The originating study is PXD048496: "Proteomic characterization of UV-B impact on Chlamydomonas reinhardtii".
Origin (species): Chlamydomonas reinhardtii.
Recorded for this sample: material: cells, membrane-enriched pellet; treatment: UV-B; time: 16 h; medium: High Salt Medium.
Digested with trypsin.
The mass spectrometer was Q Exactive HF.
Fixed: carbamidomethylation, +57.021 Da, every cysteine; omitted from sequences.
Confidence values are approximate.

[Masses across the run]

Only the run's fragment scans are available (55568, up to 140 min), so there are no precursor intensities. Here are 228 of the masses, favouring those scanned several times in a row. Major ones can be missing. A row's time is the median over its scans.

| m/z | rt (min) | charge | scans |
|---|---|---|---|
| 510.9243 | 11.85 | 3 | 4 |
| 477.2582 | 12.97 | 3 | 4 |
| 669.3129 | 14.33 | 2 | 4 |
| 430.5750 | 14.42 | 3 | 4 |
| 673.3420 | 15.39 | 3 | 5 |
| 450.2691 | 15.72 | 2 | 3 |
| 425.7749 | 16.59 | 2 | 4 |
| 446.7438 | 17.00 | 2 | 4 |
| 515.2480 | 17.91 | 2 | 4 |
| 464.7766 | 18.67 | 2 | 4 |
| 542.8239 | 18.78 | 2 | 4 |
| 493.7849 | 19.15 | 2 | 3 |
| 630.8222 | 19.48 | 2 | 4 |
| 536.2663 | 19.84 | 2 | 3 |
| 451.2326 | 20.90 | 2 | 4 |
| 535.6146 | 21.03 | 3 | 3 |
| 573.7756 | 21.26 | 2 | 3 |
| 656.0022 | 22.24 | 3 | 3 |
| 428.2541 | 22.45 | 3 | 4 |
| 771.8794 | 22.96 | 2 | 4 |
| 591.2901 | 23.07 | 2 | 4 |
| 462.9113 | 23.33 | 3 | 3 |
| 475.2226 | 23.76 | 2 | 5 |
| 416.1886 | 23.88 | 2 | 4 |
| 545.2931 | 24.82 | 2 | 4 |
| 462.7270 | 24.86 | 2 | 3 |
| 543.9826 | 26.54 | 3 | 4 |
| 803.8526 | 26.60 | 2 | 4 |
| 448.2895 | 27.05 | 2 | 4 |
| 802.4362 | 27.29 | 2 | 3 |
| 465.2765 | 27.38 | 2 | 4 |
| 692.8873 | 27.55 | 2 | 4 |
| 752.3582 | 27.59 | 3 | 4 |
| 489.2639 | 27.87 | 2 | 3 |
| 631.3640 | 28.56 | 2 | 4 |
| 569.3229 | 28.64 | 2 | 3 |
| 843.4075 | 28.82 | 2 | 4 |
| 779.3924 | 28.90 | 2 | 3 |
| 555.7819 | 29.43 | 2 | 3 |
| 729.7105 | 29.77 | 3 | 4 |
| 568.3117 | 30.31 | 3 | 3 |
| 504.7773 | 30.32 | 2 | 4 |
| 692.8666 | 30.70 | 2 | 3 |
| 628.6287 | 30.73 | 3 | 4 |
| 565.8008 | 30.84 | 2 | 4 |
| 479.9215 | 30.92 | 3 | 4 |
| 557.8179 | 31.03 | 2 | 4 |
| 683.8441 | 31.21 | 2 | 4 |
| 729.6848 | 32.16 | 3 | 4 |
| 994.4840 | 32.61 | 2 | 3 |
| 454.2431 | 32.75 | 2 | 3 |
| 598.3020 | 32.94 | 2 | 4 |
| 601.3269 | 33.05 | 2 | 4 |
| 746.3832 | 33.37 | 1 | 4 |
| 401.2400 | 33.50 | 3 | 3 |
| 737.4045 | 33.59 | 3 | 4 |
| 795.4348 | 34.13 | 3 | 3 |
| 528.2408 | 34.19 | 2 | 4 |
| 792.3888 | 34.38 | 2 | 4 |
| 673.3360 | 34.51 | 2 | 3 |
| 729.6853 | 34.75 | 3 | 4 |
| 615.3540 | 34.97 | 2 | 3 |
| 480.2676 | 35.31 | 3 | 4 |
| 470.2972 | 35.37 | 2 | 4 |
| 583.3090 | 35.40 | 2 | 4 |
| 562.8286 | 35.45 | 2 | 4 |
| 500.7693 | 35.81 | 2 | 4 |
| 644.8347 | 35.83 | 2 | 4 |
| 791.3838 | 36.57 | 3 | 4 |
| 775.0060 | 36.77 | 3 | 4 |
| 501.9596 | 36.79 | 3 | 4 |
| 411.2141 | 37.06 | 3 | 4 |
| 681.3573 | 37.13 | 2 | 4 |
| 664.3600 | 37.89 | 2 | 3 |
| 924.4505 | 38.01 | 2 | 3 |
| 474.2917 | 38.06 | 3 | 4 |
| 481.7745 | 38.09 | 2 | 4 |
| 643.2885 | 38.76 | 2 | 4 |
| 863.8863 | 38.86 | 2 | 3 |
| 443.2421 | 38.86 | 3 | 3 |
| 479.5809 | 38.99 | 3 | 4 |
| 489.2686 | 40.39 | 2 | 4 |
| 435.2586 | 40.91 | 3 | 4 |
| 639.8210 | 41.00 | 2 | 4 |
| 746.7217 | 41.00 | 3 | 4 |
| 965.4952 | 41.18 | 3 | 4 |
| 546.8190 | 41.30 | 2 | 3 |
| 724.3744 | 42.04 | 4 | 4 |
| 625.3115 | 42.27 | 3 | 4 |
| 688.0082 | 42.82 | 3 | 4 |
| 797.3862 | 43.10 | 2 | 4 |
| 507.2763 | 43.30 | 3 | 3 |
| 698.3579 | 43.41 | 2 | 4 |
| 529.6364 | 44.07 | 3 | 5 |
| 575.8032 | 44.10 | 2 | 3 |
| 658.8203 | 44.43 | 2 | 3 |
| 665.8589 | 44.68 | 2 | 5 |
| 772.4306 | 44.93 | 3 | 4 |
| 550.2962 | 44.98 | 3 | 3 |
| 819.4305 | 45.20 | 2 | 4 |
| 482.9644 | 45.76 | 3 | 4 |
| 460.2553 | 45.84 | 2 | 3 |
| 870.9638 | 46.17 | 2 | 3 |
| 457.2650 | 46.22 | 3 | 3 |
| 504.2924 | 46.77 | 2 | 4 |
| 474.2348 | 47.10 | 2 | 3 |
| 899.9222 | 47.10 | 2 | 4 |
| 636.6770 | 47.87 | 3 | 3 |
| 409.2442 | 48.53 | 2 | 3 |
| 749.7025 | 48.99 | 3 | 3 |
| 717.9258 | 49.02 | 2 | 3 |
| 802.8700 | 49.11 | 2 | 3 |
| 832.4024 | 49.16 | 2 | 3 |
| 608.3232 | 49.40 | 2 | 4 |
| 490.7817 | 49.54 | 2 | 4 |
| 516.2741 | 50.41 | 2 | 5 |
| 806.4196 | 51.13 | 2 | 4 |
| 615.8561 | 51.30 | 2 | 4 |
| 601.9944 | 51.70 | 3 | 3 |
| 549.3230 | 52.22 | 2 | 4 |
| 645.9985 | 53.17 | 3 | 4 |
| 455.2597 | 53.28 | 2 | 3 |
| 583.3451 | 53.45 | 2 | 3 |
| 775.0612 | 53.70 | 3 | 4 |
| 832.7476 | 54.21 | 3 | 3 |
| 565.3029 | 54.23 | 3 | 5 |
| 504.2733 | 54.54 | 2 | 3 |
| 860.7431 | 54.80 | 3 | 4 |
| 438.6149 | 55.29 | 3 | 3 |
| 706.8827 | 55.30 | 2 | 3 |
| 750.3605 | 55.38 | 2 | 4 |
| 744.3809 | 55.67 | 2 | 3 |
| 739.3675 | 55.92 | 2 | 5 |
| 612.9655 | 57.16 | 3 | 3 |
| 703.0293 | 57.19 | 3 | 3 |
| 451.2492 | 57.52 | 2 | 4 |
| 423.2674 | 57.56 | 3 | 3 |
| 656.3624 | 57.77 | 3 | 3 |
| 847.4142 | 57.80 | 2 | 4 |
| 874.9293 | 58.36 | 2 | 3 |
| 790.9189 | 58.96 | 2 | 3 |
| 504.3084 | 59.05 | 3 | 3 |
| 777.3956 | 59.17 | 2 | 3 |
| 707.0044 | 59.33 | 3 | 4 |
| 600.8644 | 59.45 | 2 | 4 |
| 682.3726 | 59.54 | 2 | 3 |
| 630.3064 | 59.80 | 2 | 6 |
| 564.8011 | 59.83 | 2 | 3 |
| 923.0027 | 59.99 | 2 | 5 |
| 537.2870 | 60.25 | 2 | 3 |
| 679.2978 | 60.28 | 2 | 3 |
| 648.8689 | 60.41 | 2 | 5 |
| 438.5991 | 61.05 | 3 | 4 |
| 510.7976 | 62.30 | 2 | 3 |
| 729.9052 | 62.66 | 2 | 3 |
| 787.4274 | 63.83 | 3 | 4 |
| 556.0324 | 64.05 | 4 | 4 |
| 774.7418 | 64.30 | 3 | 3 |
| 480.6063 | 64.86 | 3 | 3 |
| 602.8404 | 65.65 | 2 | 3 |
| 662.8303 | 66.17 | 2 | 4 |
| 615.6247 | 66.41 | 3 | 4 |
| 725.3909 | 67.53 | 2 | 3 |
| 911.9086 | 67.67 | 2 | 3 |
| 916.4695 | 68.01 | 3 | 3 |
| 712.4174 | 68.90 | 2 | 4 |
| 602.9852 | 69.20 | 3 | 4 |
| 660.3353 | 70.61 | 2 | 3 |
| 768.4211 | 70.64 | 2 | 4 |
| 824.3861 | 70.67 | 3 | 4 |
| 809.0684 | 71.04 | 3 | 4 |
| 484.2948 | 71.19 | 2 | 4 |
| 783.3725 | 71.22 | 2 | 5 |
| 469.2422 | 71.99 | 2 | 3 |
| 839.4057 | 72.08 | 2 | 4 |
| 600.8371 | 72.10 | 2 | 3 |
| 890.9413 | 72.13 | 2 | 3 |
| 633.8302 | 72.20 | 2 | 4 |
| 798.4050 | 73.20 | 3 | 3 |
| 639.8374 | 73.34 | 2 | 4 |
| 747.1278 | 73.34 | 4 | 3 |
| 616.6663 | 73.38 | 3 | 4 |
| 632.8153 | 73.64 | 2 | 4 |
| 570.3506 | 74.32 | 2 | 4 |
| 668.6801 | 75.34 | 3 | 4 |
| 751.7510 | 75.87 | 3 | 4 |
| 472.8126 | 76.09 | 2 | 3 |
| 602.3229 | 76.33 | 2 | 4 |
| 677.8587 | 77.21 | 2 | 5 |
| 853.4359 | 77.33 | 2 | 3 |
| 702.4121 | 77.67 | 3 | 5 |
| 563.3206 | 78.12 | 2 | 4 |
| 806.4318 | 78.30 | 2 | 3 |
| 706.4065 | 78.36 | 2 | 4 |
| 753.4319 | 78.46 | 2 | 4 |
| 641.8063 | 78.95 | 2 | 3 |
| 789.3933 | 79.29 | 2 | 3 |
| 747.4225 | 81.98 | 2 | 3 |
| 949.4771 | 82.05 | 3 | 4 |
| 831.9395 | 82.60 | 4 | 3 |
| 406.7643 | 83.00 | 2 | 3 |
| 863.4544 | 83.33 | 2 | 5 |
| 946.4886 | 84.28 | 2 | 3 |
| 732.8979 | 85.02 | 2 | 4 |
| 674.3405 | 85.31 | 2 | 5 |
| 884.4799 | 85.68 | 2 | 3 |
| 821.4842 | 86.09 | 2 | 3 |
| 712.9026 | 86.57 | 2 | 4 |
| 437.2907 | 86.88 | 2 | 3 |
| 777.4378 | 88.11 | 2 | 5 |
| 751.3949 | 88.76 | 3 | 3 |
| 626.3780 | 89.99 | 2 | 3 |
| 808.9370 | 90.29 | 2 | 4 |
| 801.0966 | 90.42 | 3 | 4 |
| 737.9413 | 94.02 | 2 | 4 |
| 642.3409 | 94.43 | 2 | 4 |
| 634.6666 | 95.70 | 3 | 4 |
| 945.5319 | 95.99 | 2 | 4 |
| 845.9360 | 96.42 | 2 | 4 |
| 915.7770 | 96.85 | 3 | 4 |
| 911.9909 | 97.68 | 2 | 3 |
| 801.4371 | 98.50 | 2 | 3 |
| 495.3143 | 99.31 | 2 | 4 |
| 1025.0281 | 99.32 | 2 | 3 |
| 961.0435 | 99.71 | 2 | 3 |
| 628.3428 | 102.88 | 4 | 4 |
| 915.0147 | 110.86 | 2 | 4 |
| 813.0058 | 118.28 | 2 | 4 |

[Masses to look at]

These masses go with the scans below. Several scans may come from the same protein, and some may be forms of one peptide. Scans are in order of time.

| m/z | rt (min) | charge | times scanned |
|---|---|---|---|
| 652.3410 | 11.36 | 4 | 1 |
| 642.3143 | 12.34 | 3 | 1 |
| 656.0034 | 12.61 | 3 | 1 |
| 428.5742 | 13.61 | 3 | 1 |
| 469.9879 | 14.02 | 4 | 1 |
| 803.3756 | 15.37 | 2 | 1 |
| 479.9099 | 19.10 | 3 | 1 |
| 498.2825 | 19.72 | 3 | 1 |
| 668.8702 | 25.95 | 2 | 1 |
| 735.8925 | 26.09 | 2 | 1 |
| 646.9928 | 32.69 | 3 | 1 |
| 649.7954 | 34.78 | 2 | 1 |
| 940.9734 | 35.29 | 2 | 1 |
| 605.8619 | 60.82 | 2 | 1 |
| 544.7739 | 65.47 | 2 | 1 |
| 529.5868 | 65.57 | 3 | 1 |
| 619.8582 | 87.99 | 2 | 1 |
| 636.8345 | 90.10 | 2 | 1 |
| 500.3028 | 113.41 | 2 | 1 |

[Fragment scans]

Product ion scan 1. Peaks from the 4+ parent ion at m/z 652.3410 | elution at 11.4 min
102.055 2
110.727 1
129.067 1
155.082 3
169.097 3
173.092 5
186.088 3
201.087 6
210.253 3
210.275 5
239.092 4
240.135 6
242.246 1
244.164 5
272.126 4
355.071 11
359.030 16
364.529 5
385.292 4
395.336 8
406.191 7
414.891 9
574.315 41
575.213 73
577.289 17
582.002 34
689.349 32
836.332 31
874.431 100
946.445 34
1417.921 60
Candidates:
1. AEATPAKAEAKPSVPAAAAGGADSDKPK	0.60
Matched peaks:
y(2) 244.164
y(5) 574.315
y(6) 689.349
y(9) 874.431
b(2) 201.087
b(3) 272.126
a(2) 173.092
internal AGG 186.088
internal PAA 240.135
imm. E 102.055

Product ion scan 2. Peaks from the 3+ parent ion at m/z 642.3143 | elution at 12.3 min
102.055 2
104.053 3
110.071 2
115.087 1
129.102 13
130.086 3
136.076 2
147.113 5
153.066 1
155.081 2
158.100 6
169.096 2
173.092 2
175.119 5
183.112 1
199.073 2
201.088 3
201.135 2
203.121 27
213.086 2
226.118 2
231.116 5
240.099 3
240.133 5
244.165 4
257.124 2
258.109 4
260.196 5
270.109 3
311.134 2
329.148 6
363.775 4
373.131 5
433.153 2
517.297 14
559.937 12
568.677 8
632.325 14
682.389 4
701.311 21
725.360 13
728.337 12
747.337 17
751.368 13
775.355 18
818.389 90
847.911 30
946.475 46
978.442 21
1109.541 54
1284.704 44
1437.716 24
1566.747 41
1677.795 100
Candidates:
1. MVQEAEKYKADDEQLK	0.99
Matched peaks:
y(1) 147.113
y(2) 260.196
y(4) 517.297
y(5) 632.325
y(7) 818.389
y(8) 946.475
y(9) 1109.541
y(12) 1437.716
y(13) 1566.747
y(14)^2+ 847.911
b(2) 231.116
y(1)-18 129.102
y(1)-17 130.086
y(14)-17 1677.795
a(2) 203.121
internal EA-28 173.092
internal EA 201.088
internal QE-18 240.099
internal QE 258.109
internal DEQ 373.131
imm. E 102.055
imm. M 104.053
imm. Y 136.076

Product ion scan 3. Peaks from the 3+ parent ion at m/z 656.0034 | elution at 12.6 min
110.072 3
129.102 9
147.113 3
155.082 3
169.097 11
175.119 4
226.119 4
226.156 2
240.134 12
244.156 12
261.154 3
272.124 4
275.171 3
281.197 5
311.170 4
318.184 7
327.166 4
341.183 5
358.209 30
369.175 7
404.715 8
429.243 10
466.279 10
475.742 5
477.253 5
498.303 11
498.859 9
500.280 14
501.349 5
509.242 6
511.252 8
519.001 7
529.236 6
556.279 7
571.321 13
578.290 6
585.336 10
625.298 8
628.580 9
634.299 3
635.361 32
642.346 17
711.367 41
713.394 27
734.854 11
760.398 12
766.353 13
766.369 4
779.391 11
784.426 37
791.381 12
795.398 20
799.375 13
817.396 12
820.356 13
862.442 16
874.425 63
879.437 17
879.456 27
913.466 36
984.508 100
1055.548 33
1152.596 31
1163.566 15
Candidates: no reliable match

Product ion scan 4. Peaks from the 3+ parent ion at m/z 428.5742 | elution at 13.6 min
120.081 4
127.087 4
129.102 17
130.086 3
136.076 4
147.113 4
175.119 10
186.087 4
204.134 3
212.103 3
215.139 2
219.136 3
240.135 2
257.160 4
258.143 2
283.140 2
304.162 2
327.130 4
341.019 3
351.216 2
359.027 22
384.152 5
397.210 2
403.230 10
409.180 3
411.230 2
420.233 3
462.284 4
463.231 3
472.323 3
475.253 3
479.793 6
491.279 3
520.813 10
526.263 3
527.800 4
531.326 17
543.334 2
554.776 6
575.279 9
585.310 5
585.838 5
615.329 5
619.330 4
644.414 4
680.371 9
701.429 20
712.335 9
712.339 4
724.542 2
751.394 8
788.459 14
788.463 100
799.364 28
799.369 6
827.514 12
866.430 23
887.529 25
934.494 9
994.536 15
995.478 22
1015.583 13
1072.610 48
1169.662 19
Candidates:
1. GGPGGAVSGLKVER	0.99
Matched peaks:
y(1) 175.119
y(2) 304.162
y(3) 403.230
y(4) 531.326
y(5) 644.414
y(6) 701.429
y(6)^2+ 351.216
y(7) 788.463
y(8) 887.529
y(9)^2+ 479.793
y(10) 1015.583
y(11) 1072.610
y(12) 1169.662
b(3) 212.103
y(4)-18^2+ 257.160
y(11)-18^2+ 527.800
internal GGA 186.087
internal AVS-18 240.135
internal AVS 258.143
internal PGGA 283.140

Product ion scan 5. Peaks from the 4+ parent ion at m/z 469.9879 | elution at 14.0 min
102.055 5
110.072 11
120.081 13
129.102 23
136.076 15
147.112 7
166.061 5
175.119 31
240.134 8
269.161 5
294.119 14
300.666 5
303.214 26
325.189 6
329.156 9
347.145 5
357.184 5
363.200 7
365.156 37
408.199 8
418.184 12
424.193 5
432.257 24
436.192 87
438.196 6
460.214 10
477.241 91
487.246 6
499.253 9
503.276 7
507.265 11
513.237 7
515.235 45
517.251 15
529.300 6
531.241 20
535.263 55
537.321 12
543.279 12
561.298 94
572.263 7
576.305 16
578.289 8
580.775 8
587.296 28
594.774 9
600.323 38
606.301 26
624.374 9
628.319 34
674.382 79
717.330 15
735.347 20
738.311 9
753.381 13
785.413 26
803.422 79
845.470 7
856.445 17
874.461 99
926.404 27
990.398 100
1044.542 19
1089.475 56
Candidates:
1. M(+15.99)DKM(+15.99)TVHDVVLVGGSTR	0.99
Matched peaks:
y(1) 175.119
y(3) 363.200
y(5) 477.241
y(6) 576.305
b(6) 738.311
b(7)^2+ 438.196
b(8) 990.398
b(9) 1089.475
b(10)^2+ 594.774
y(5)-17 460.214
y(11)-18^2+ 561.298
y(16)-18^2+ 856.445
b(8)-64 926.404
imm. H 110.072

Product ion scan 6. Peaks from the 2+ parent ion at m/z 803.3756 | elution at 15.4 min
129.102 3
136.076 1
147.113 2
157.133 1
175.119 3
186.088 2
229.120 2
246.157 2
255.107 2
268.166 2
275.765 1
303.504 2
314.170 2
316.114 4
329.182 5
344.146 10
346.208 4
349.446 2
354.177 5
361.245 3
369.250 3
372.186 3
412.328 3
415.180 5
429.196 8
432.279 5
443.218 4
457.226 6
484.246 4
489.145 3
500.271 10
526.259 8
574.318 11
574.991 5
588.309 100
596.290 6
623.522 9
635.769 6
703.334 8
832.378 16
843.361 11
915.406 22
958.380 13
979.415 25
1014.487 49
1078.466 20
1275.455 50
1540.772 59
Candidates:
1. LAEDVVM(+15.99)EDPGSTAR	0.99
Matched peaks:
y(1) 175.119
y(2) 246.157
y(6) 588.309
y(7) 703.334
y(8) 832.378
y(9) 979.415
y(10) 1078.466
b(3) 314.170
b(4) 429.196
y(10)-64 1014.487
a(2) 157.133
internal AED 316.114
internal EDV 344.146
internal AEDV 415.180

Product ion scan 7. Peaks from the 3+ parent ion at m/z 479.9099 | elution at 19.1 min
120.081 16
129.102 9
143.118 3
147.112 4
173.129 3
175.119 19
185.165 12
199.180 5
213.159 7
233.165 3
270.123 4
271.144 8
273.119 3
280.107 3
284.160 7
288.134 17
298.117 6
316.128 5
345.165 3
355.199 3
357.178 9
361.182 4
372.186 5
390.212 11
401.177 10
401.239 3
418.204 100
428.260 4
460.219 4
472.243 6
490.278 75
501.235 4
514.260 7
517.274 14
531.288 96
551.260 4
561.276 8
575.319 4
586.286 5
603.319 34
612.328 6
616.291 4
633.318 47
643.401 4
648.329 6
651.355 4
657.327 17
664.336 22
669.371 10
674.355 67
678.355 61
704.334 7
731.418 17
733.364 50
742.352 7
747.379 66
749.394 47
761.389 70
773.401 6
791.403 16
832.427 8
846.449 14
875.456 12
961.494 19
Candidates:
1. MKETAQAFLGADR	0.99
Matched peaks:
y(1) 175.119
y(3) 361.182
y(4) 418.204
y(5) 531.288
y(6) 678.355
y(7) 749.394
b(5) 561.276
b(6)^2+ 345.165
y(2)-17 273.119
y(4)-17 401.177
y(5)-17 514.260
b(7)-18 742.352
internal LGAD 357.178
internal TAQA 372.186
imm. F 120.081

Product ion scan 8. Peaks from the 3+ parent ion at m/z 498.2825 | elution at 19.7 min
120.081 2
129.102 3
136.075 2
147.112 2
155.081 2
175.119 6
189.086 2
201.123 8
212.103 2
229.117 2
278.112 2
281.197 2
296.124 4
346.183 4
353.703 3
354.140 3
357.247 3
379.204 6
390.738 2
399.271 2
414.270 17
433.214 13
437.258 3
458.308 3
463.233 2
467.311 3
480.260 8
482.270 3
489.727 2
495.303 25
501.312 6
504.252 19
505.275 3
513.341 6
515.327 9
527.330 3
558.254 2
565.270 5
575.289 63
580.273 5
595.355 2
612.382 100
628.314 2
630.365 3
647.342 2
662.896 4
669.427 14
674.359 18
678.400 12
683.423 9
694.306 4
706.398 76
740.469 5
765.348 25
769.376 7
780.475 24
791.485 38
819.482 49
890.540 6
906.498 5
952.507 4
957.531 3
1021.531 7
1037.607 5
Candidates:
1. RIPGAPNLVAASGGGR	0.99
Matched peaks:
y(1) 175.119
y(4) 346.183
y(5) 433.214
y(6) 504.252
y(7) 575.289
y(8) 674.359
b(5) 495.303
b(7) 706.398
b(7)^2+ 353.703
b(8) 819.482
a(5) 467.311
a(7) 678.400
a(8) 791.485
internal PG 155.081
internal PN 212.103

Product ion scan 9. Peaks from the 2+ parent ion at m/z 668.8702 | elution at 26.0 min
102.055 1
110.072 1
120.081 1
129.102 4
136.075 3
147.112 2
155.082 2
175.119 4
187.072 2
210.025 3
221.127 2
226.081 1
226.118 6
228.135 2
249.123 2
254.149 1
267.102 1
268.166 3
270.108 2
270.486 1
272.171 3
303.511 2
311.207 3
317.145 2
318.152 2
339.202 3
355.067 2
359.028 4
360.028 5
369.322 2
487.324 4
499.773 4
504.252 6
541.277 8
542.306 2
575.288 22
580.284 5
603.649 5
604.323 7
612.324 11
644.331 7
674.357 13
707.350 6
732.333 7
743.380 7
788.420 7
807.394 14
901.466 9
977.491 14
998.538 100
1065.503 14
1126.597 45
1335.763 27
Compared with scan 8, the neutral mass is about 156.10 Da lighter. The peaks in common include scan 8's y(1), y(6), y(7) and y(8). Moved by the same mass: scan 8's b(5) to 339.202 (b(4) here).
Candidates:
1. IPGAPNLVAASGGGR	0.99
Matched peaks:
y(1) 175.119
y(6) 504.252
y(7) 575.288
y(8) 674.357
y(11) 998.538
y(11)^2+ 499.773
y(13) 1126.597
y(14)^2+ 612.324
b(3) 268.166
b(4) 339.202
a(4) 311.207
internal PG 155.082
internal PGA 226.118
internal NL 228.135

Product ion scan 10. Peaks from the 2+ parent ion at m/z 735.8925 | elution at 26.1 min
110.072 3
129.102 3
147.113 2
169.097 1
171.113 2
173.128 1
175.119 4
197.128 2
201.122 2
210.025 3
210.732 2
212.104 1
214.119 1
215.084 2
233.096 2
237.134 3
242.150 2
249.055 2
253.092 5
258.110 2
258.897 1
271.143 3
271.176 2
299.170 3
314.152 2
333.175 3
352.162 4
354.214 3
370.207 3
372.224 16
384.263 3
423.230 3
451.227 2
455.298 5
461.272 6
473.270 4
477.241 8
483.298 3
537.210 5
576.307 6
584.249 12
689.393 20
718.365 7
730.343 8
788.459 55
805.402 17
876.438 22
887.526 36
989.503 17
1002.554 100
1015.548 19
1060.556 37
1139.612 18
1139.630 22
Relative to scan 5, this peptide measures about 406.15 Da lighter. Recurring here: scan 5's y(1), y(5) and y(6). Moved by the same mass: that scan's b(8) to 584.249 (b(5) here).
Candidates:
1. MTVHDVVLVGGSTR	0.99
Matched peaks:
y(1) 175.119
y(5) 477.241
y(6) 576.307
y(7) 689.393
y(8) 788.459
y(9) 887.526
y(10) 1002.554
y(11) 1139.612
b(2) 233.096
b(5) 584.249
b(2)-18 215.084
b(3)-18 314.152
internal TV-28 173.128
internal TV 201.122
internal VGG 214.119
internal VH 237.134
internal HD 253.092
internal VHD 352.162
internal VHDV 451.227
imm. H 110.072
Probable second peptide in the scan: LGAGLALASSSATPGAK, 2+, precursor 736.41. Ions: y(1) 147.113, b(2) 171.113, b(3) 242.150, b(4) 299.170, y(4) 372.224, y(5) 473.270, y(9) 805.402, y(10) 876.438, y(12) 1060.556

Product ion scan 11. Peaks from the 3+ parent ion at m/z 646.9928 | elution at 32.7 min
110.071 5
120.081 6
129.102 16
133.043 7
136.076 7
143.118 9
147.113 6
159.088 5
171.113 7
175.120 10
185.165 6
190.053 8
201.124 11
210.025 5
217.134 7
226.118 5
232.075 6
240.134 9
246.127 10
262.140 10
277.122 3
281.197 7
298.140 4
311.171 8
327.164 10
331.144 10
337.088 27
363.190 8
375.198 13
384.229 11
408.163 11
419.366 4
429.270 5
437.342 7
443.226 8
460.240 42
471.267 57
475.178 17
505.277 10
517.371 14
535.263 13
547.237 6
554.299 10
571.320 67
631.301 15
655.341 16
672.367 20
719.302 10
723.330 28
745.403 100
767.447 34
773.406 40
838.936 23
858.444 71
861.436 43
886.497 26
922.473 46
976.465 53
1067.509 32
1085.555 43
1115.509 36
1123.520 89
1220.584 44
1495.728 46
Candidates:
1. VACLTDNAAHLALEPTDK	0.99
Matched peaks:
y(1) 147.113
y(2) 262.140
y(3) 363.190
y(4) 460.240
y(7) 773.406
y(8) 886.497
y(14) 1495.728
b(2) 171.113
b(3) 331.144
y(1)-18 129.102
b(12)-17 1220.584
a(2) 143.118
imm. H 110.071
imm. C(cam) 133.043

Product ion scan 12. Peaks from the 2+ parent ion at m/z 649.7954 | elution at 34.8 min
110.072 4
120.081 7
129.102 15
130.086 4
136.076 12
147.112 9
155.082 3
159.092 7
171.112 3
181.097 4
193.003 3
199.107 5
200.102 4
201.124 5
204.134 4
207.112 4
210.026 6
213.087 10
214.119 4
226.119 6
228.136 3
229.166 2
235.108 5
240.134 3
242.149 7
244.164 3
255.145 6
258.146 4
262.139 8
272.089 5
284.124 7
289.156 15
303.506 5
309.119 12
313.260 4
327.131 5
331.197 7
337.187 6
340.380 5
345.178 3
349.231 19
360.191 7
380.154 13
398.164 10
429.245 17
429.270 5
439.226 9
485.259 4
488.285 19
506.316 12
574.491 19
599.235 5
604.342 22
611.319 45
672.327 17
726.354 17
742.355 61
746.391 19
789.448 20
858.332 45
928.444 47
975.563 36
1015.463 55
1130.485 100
Candidates:
1. APDSWMATYTR	0.99
Matched peaks:
y(3) 439.226
y(5) 611.319
y(6) 742.355
y(7) 928.444
y(8) 1015.463
y(9) 1130.485
b(3) 284.124
imm. Y 136.076
imm. W 159.092

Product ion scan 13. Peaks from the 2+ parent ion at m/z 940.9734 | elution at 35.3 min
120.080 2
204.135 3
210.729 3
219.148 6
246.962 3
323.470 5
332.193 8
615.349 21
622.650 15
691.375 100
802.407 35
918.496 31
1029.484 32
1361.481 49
Candidates:
1. VFGGGSEETVVQPYVQGK	0.60
Matched peaks:
y(2) 204.135
y(3) 332.193
y(6) 691.375
y(8) 918.496
y(7)-17 802.407
a(2) 219.148
imm. F 120.080

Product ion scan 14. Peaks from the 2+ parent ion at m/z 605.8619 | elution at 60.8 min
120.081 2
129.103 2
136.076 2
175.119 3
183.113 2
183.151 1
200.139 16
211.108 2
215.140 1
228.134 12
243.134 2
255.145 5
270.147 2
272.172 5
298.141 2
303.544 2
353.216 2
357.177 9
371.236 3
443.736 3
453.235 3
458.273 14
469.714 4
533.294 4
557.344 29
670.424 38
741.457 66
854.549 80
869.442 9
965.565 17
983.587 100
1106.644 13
Candidates:
1. NLELALVSVPR	0.99
Matched peaks:
y(1) 175.119
y(2) 272.172
y(3) 371.236
y(4) 458.273
y(5) 557.344
y(6) 670.424
y(7) 741.457
y(8) 854.549
y(9) 983.587
b(2) 228.134
b(3) 357.177
y(2)-17 255.145
b(2)-17 211.108
b(4)-17 453.235
a(2) 200.139
internal LE-28 215.140
internal LE 243.134

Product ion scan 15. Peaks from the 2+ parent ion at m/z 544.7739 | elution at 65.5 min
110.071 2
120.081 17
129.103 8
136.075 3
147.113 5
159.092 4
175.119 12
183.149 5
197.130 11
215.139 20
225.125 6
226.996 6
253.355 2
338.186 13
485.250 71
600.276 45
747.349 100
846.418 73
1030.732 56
Candidates:
1. ELVFDFYR	0.99
Matched peaks:
y(1) 175.119
y(2) 338.186
y(3) 485.250
y(4) 600.276
y(5) 747.349
y(6) 846.418
b(2)-18 225.125
a(2) 215.139
imm. F 120.081
imm. Y 136.075

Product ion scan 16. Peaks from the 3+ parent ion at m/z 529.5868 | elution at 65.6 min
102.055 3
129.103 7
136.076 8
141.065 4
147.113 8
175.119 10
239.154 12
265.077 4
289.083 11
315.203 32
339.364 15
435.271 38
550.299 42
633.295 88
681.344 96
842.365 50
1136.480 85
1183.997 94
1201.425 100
Candidates:
1. ARFEELCMDLFR	0.90
Matched peaks:
y(1) 175.119
y(3) 435.271
y(4) 550.299
y(5) 681.344
b(5) 633.295
imm. E 102.055

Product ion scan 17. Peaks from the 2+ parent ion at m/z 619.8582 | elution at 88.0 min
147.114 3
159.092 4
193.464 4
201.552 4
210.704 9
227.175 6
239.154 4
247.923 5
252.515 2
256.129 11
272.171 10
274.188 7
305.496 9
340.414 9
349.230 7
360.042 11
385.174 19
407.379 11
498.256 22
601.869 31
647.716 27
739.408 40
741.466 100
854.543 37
Candidates:
1. (+27.99)-NLELALVSVPR	0.40
Matched peaks:
y(2) 272.171
y(7) 741.466
y(8) 854.543
b(2) 256.129
b(3) 385.174
b(4) 498.256

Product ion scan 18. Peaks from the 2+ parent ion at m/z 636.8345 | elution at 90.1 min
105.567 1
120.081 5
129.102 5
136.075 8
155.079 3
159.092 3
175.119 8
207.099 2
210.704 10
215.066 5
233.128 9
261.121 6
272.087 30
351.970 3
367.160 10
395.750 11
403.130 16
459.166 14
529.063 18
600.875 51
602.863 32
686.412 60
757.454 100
Candidates:
1. (+27.99)-DAGMIAGLEVLR	0.85
Matched peaks:
y(1) 175.119
y(6) 686.412
y(7) 757.454
b(2) 215.066
b(3) 272.087
b(4) 403.130

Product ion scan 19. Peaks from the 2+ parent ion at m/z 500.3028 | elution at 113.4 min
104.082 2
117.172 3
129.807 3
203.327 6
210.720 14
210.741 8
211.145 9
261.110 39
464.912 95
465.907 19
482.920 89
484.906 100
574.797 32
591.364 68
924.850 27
Candidates:
1. LPTPFGLVR	0.90
Matched peaks:
y(5) 591.364
b(2) 211.145

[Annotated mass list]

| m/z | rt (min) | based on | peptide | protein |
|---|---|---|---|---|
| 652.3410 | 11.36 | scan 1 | AEATPAKAEAKPSVPAAAAGGADSDKPK (uncertain) | Uncharacterized protein (A0A2K3CPR2), if the peptide is right |
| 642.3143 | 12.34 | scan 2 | MVQEAEKYKADDEQLK | HSP70 |
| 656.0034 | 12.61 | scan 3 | unassigned | - |
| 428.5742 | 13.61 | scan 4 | GGPGGAVSGLKVER | NADPH:adrenodoxin oxidoreductase, mitochondrial (A0A2K3CZ17) |
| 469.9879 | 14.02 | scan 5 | M(+15.99)DKM(+15.99)TVHDVVLVGGSTR | HSP70 |
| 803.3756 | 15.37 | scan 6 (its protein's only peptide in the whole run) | LAEDVVM(+15.99)EDPGSTAR | RRM Nup35-type domain-containing protein (A0A2K3D606) (rests on one peptide) |
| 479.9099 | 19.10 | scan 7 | MKETAQAFLGADR | a variant or close relative of HSP70 |
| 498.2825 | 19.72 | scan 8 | RIPGAPNLVAASGGGR | Uncharacterized protein (A0A2K3CPR2) |
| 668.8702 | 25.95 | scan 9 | IPGAPNLVAASGGGR | Uncharacterized protein (A0A2K3CPR2) |
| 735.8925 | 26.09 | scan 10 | MTVHDVVLVGGSTR | HSP70 |
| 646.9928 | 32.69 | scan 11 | VACLTDNAAHLALEPTDK | UTP-monosaccharide-1-phosphate uridylyltransferase (A0A2K3CY14) |
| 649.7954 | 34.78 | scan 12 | APDSWMATYTR | 3-ketoacyl-CoA synthase (A0A2K3CQF4) |
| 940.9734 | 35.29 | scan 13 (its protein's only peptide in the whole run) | VFGGGSEETVVQPYVQGK (uncertain) | J domain-containing protein (A0A2K3CTB2), if the peptide is right (rests on one peptide) |
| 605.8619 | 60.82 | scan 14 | NLELALVSVPR | Uncharacterized protein (A0A2K3CPR2) |
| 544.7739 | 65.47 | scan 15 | ELVFDFYR | NADPH:adrenodoxin oxidoreductase, mitochondrial (A0A2K3CZ17) |
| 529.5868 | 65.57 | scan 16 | ARFEELCMDLFR | HSP70 |
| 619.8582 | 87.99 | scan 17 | (+27.99)-NLELALVSVPR (only a guess) | Uncharacterized protein (A0A2K3CPR2), if the peptide is right |
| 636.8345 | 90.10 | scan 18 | (+27.99)-DAGMIAGLEVLR | HSP70 |
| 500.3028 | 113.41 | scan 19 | LPTPFGLVR | NADPH:adrenodoxin oxidoreductase, mitochondrial (A0A2K3CZ17) |

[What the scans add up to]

- Scans 2, 5, 7, 10, 16 and 18: 6 peptides of Heat shock 70 kDa protein (HSP70, P25840) or of its close relatives.
- Scans 4, 15 and 19: 3 peptides of NADPH:adrenodoxin oxidoreductase, mitochondrial (CHLRE_13g562550v5, A0A2K3CZ17). These scans cover residues 83-91, 324-331 and 339-352 of its 537 residues.
- Scans 8, 9 and 14: 3 peptides of Uncharacterized protein (CHLRE_17g712300v5, A0A2K3CPR2). These scans cover residues 201-211 and 447-462 of its 995 residues. Scans 1 and 17 may belong here too.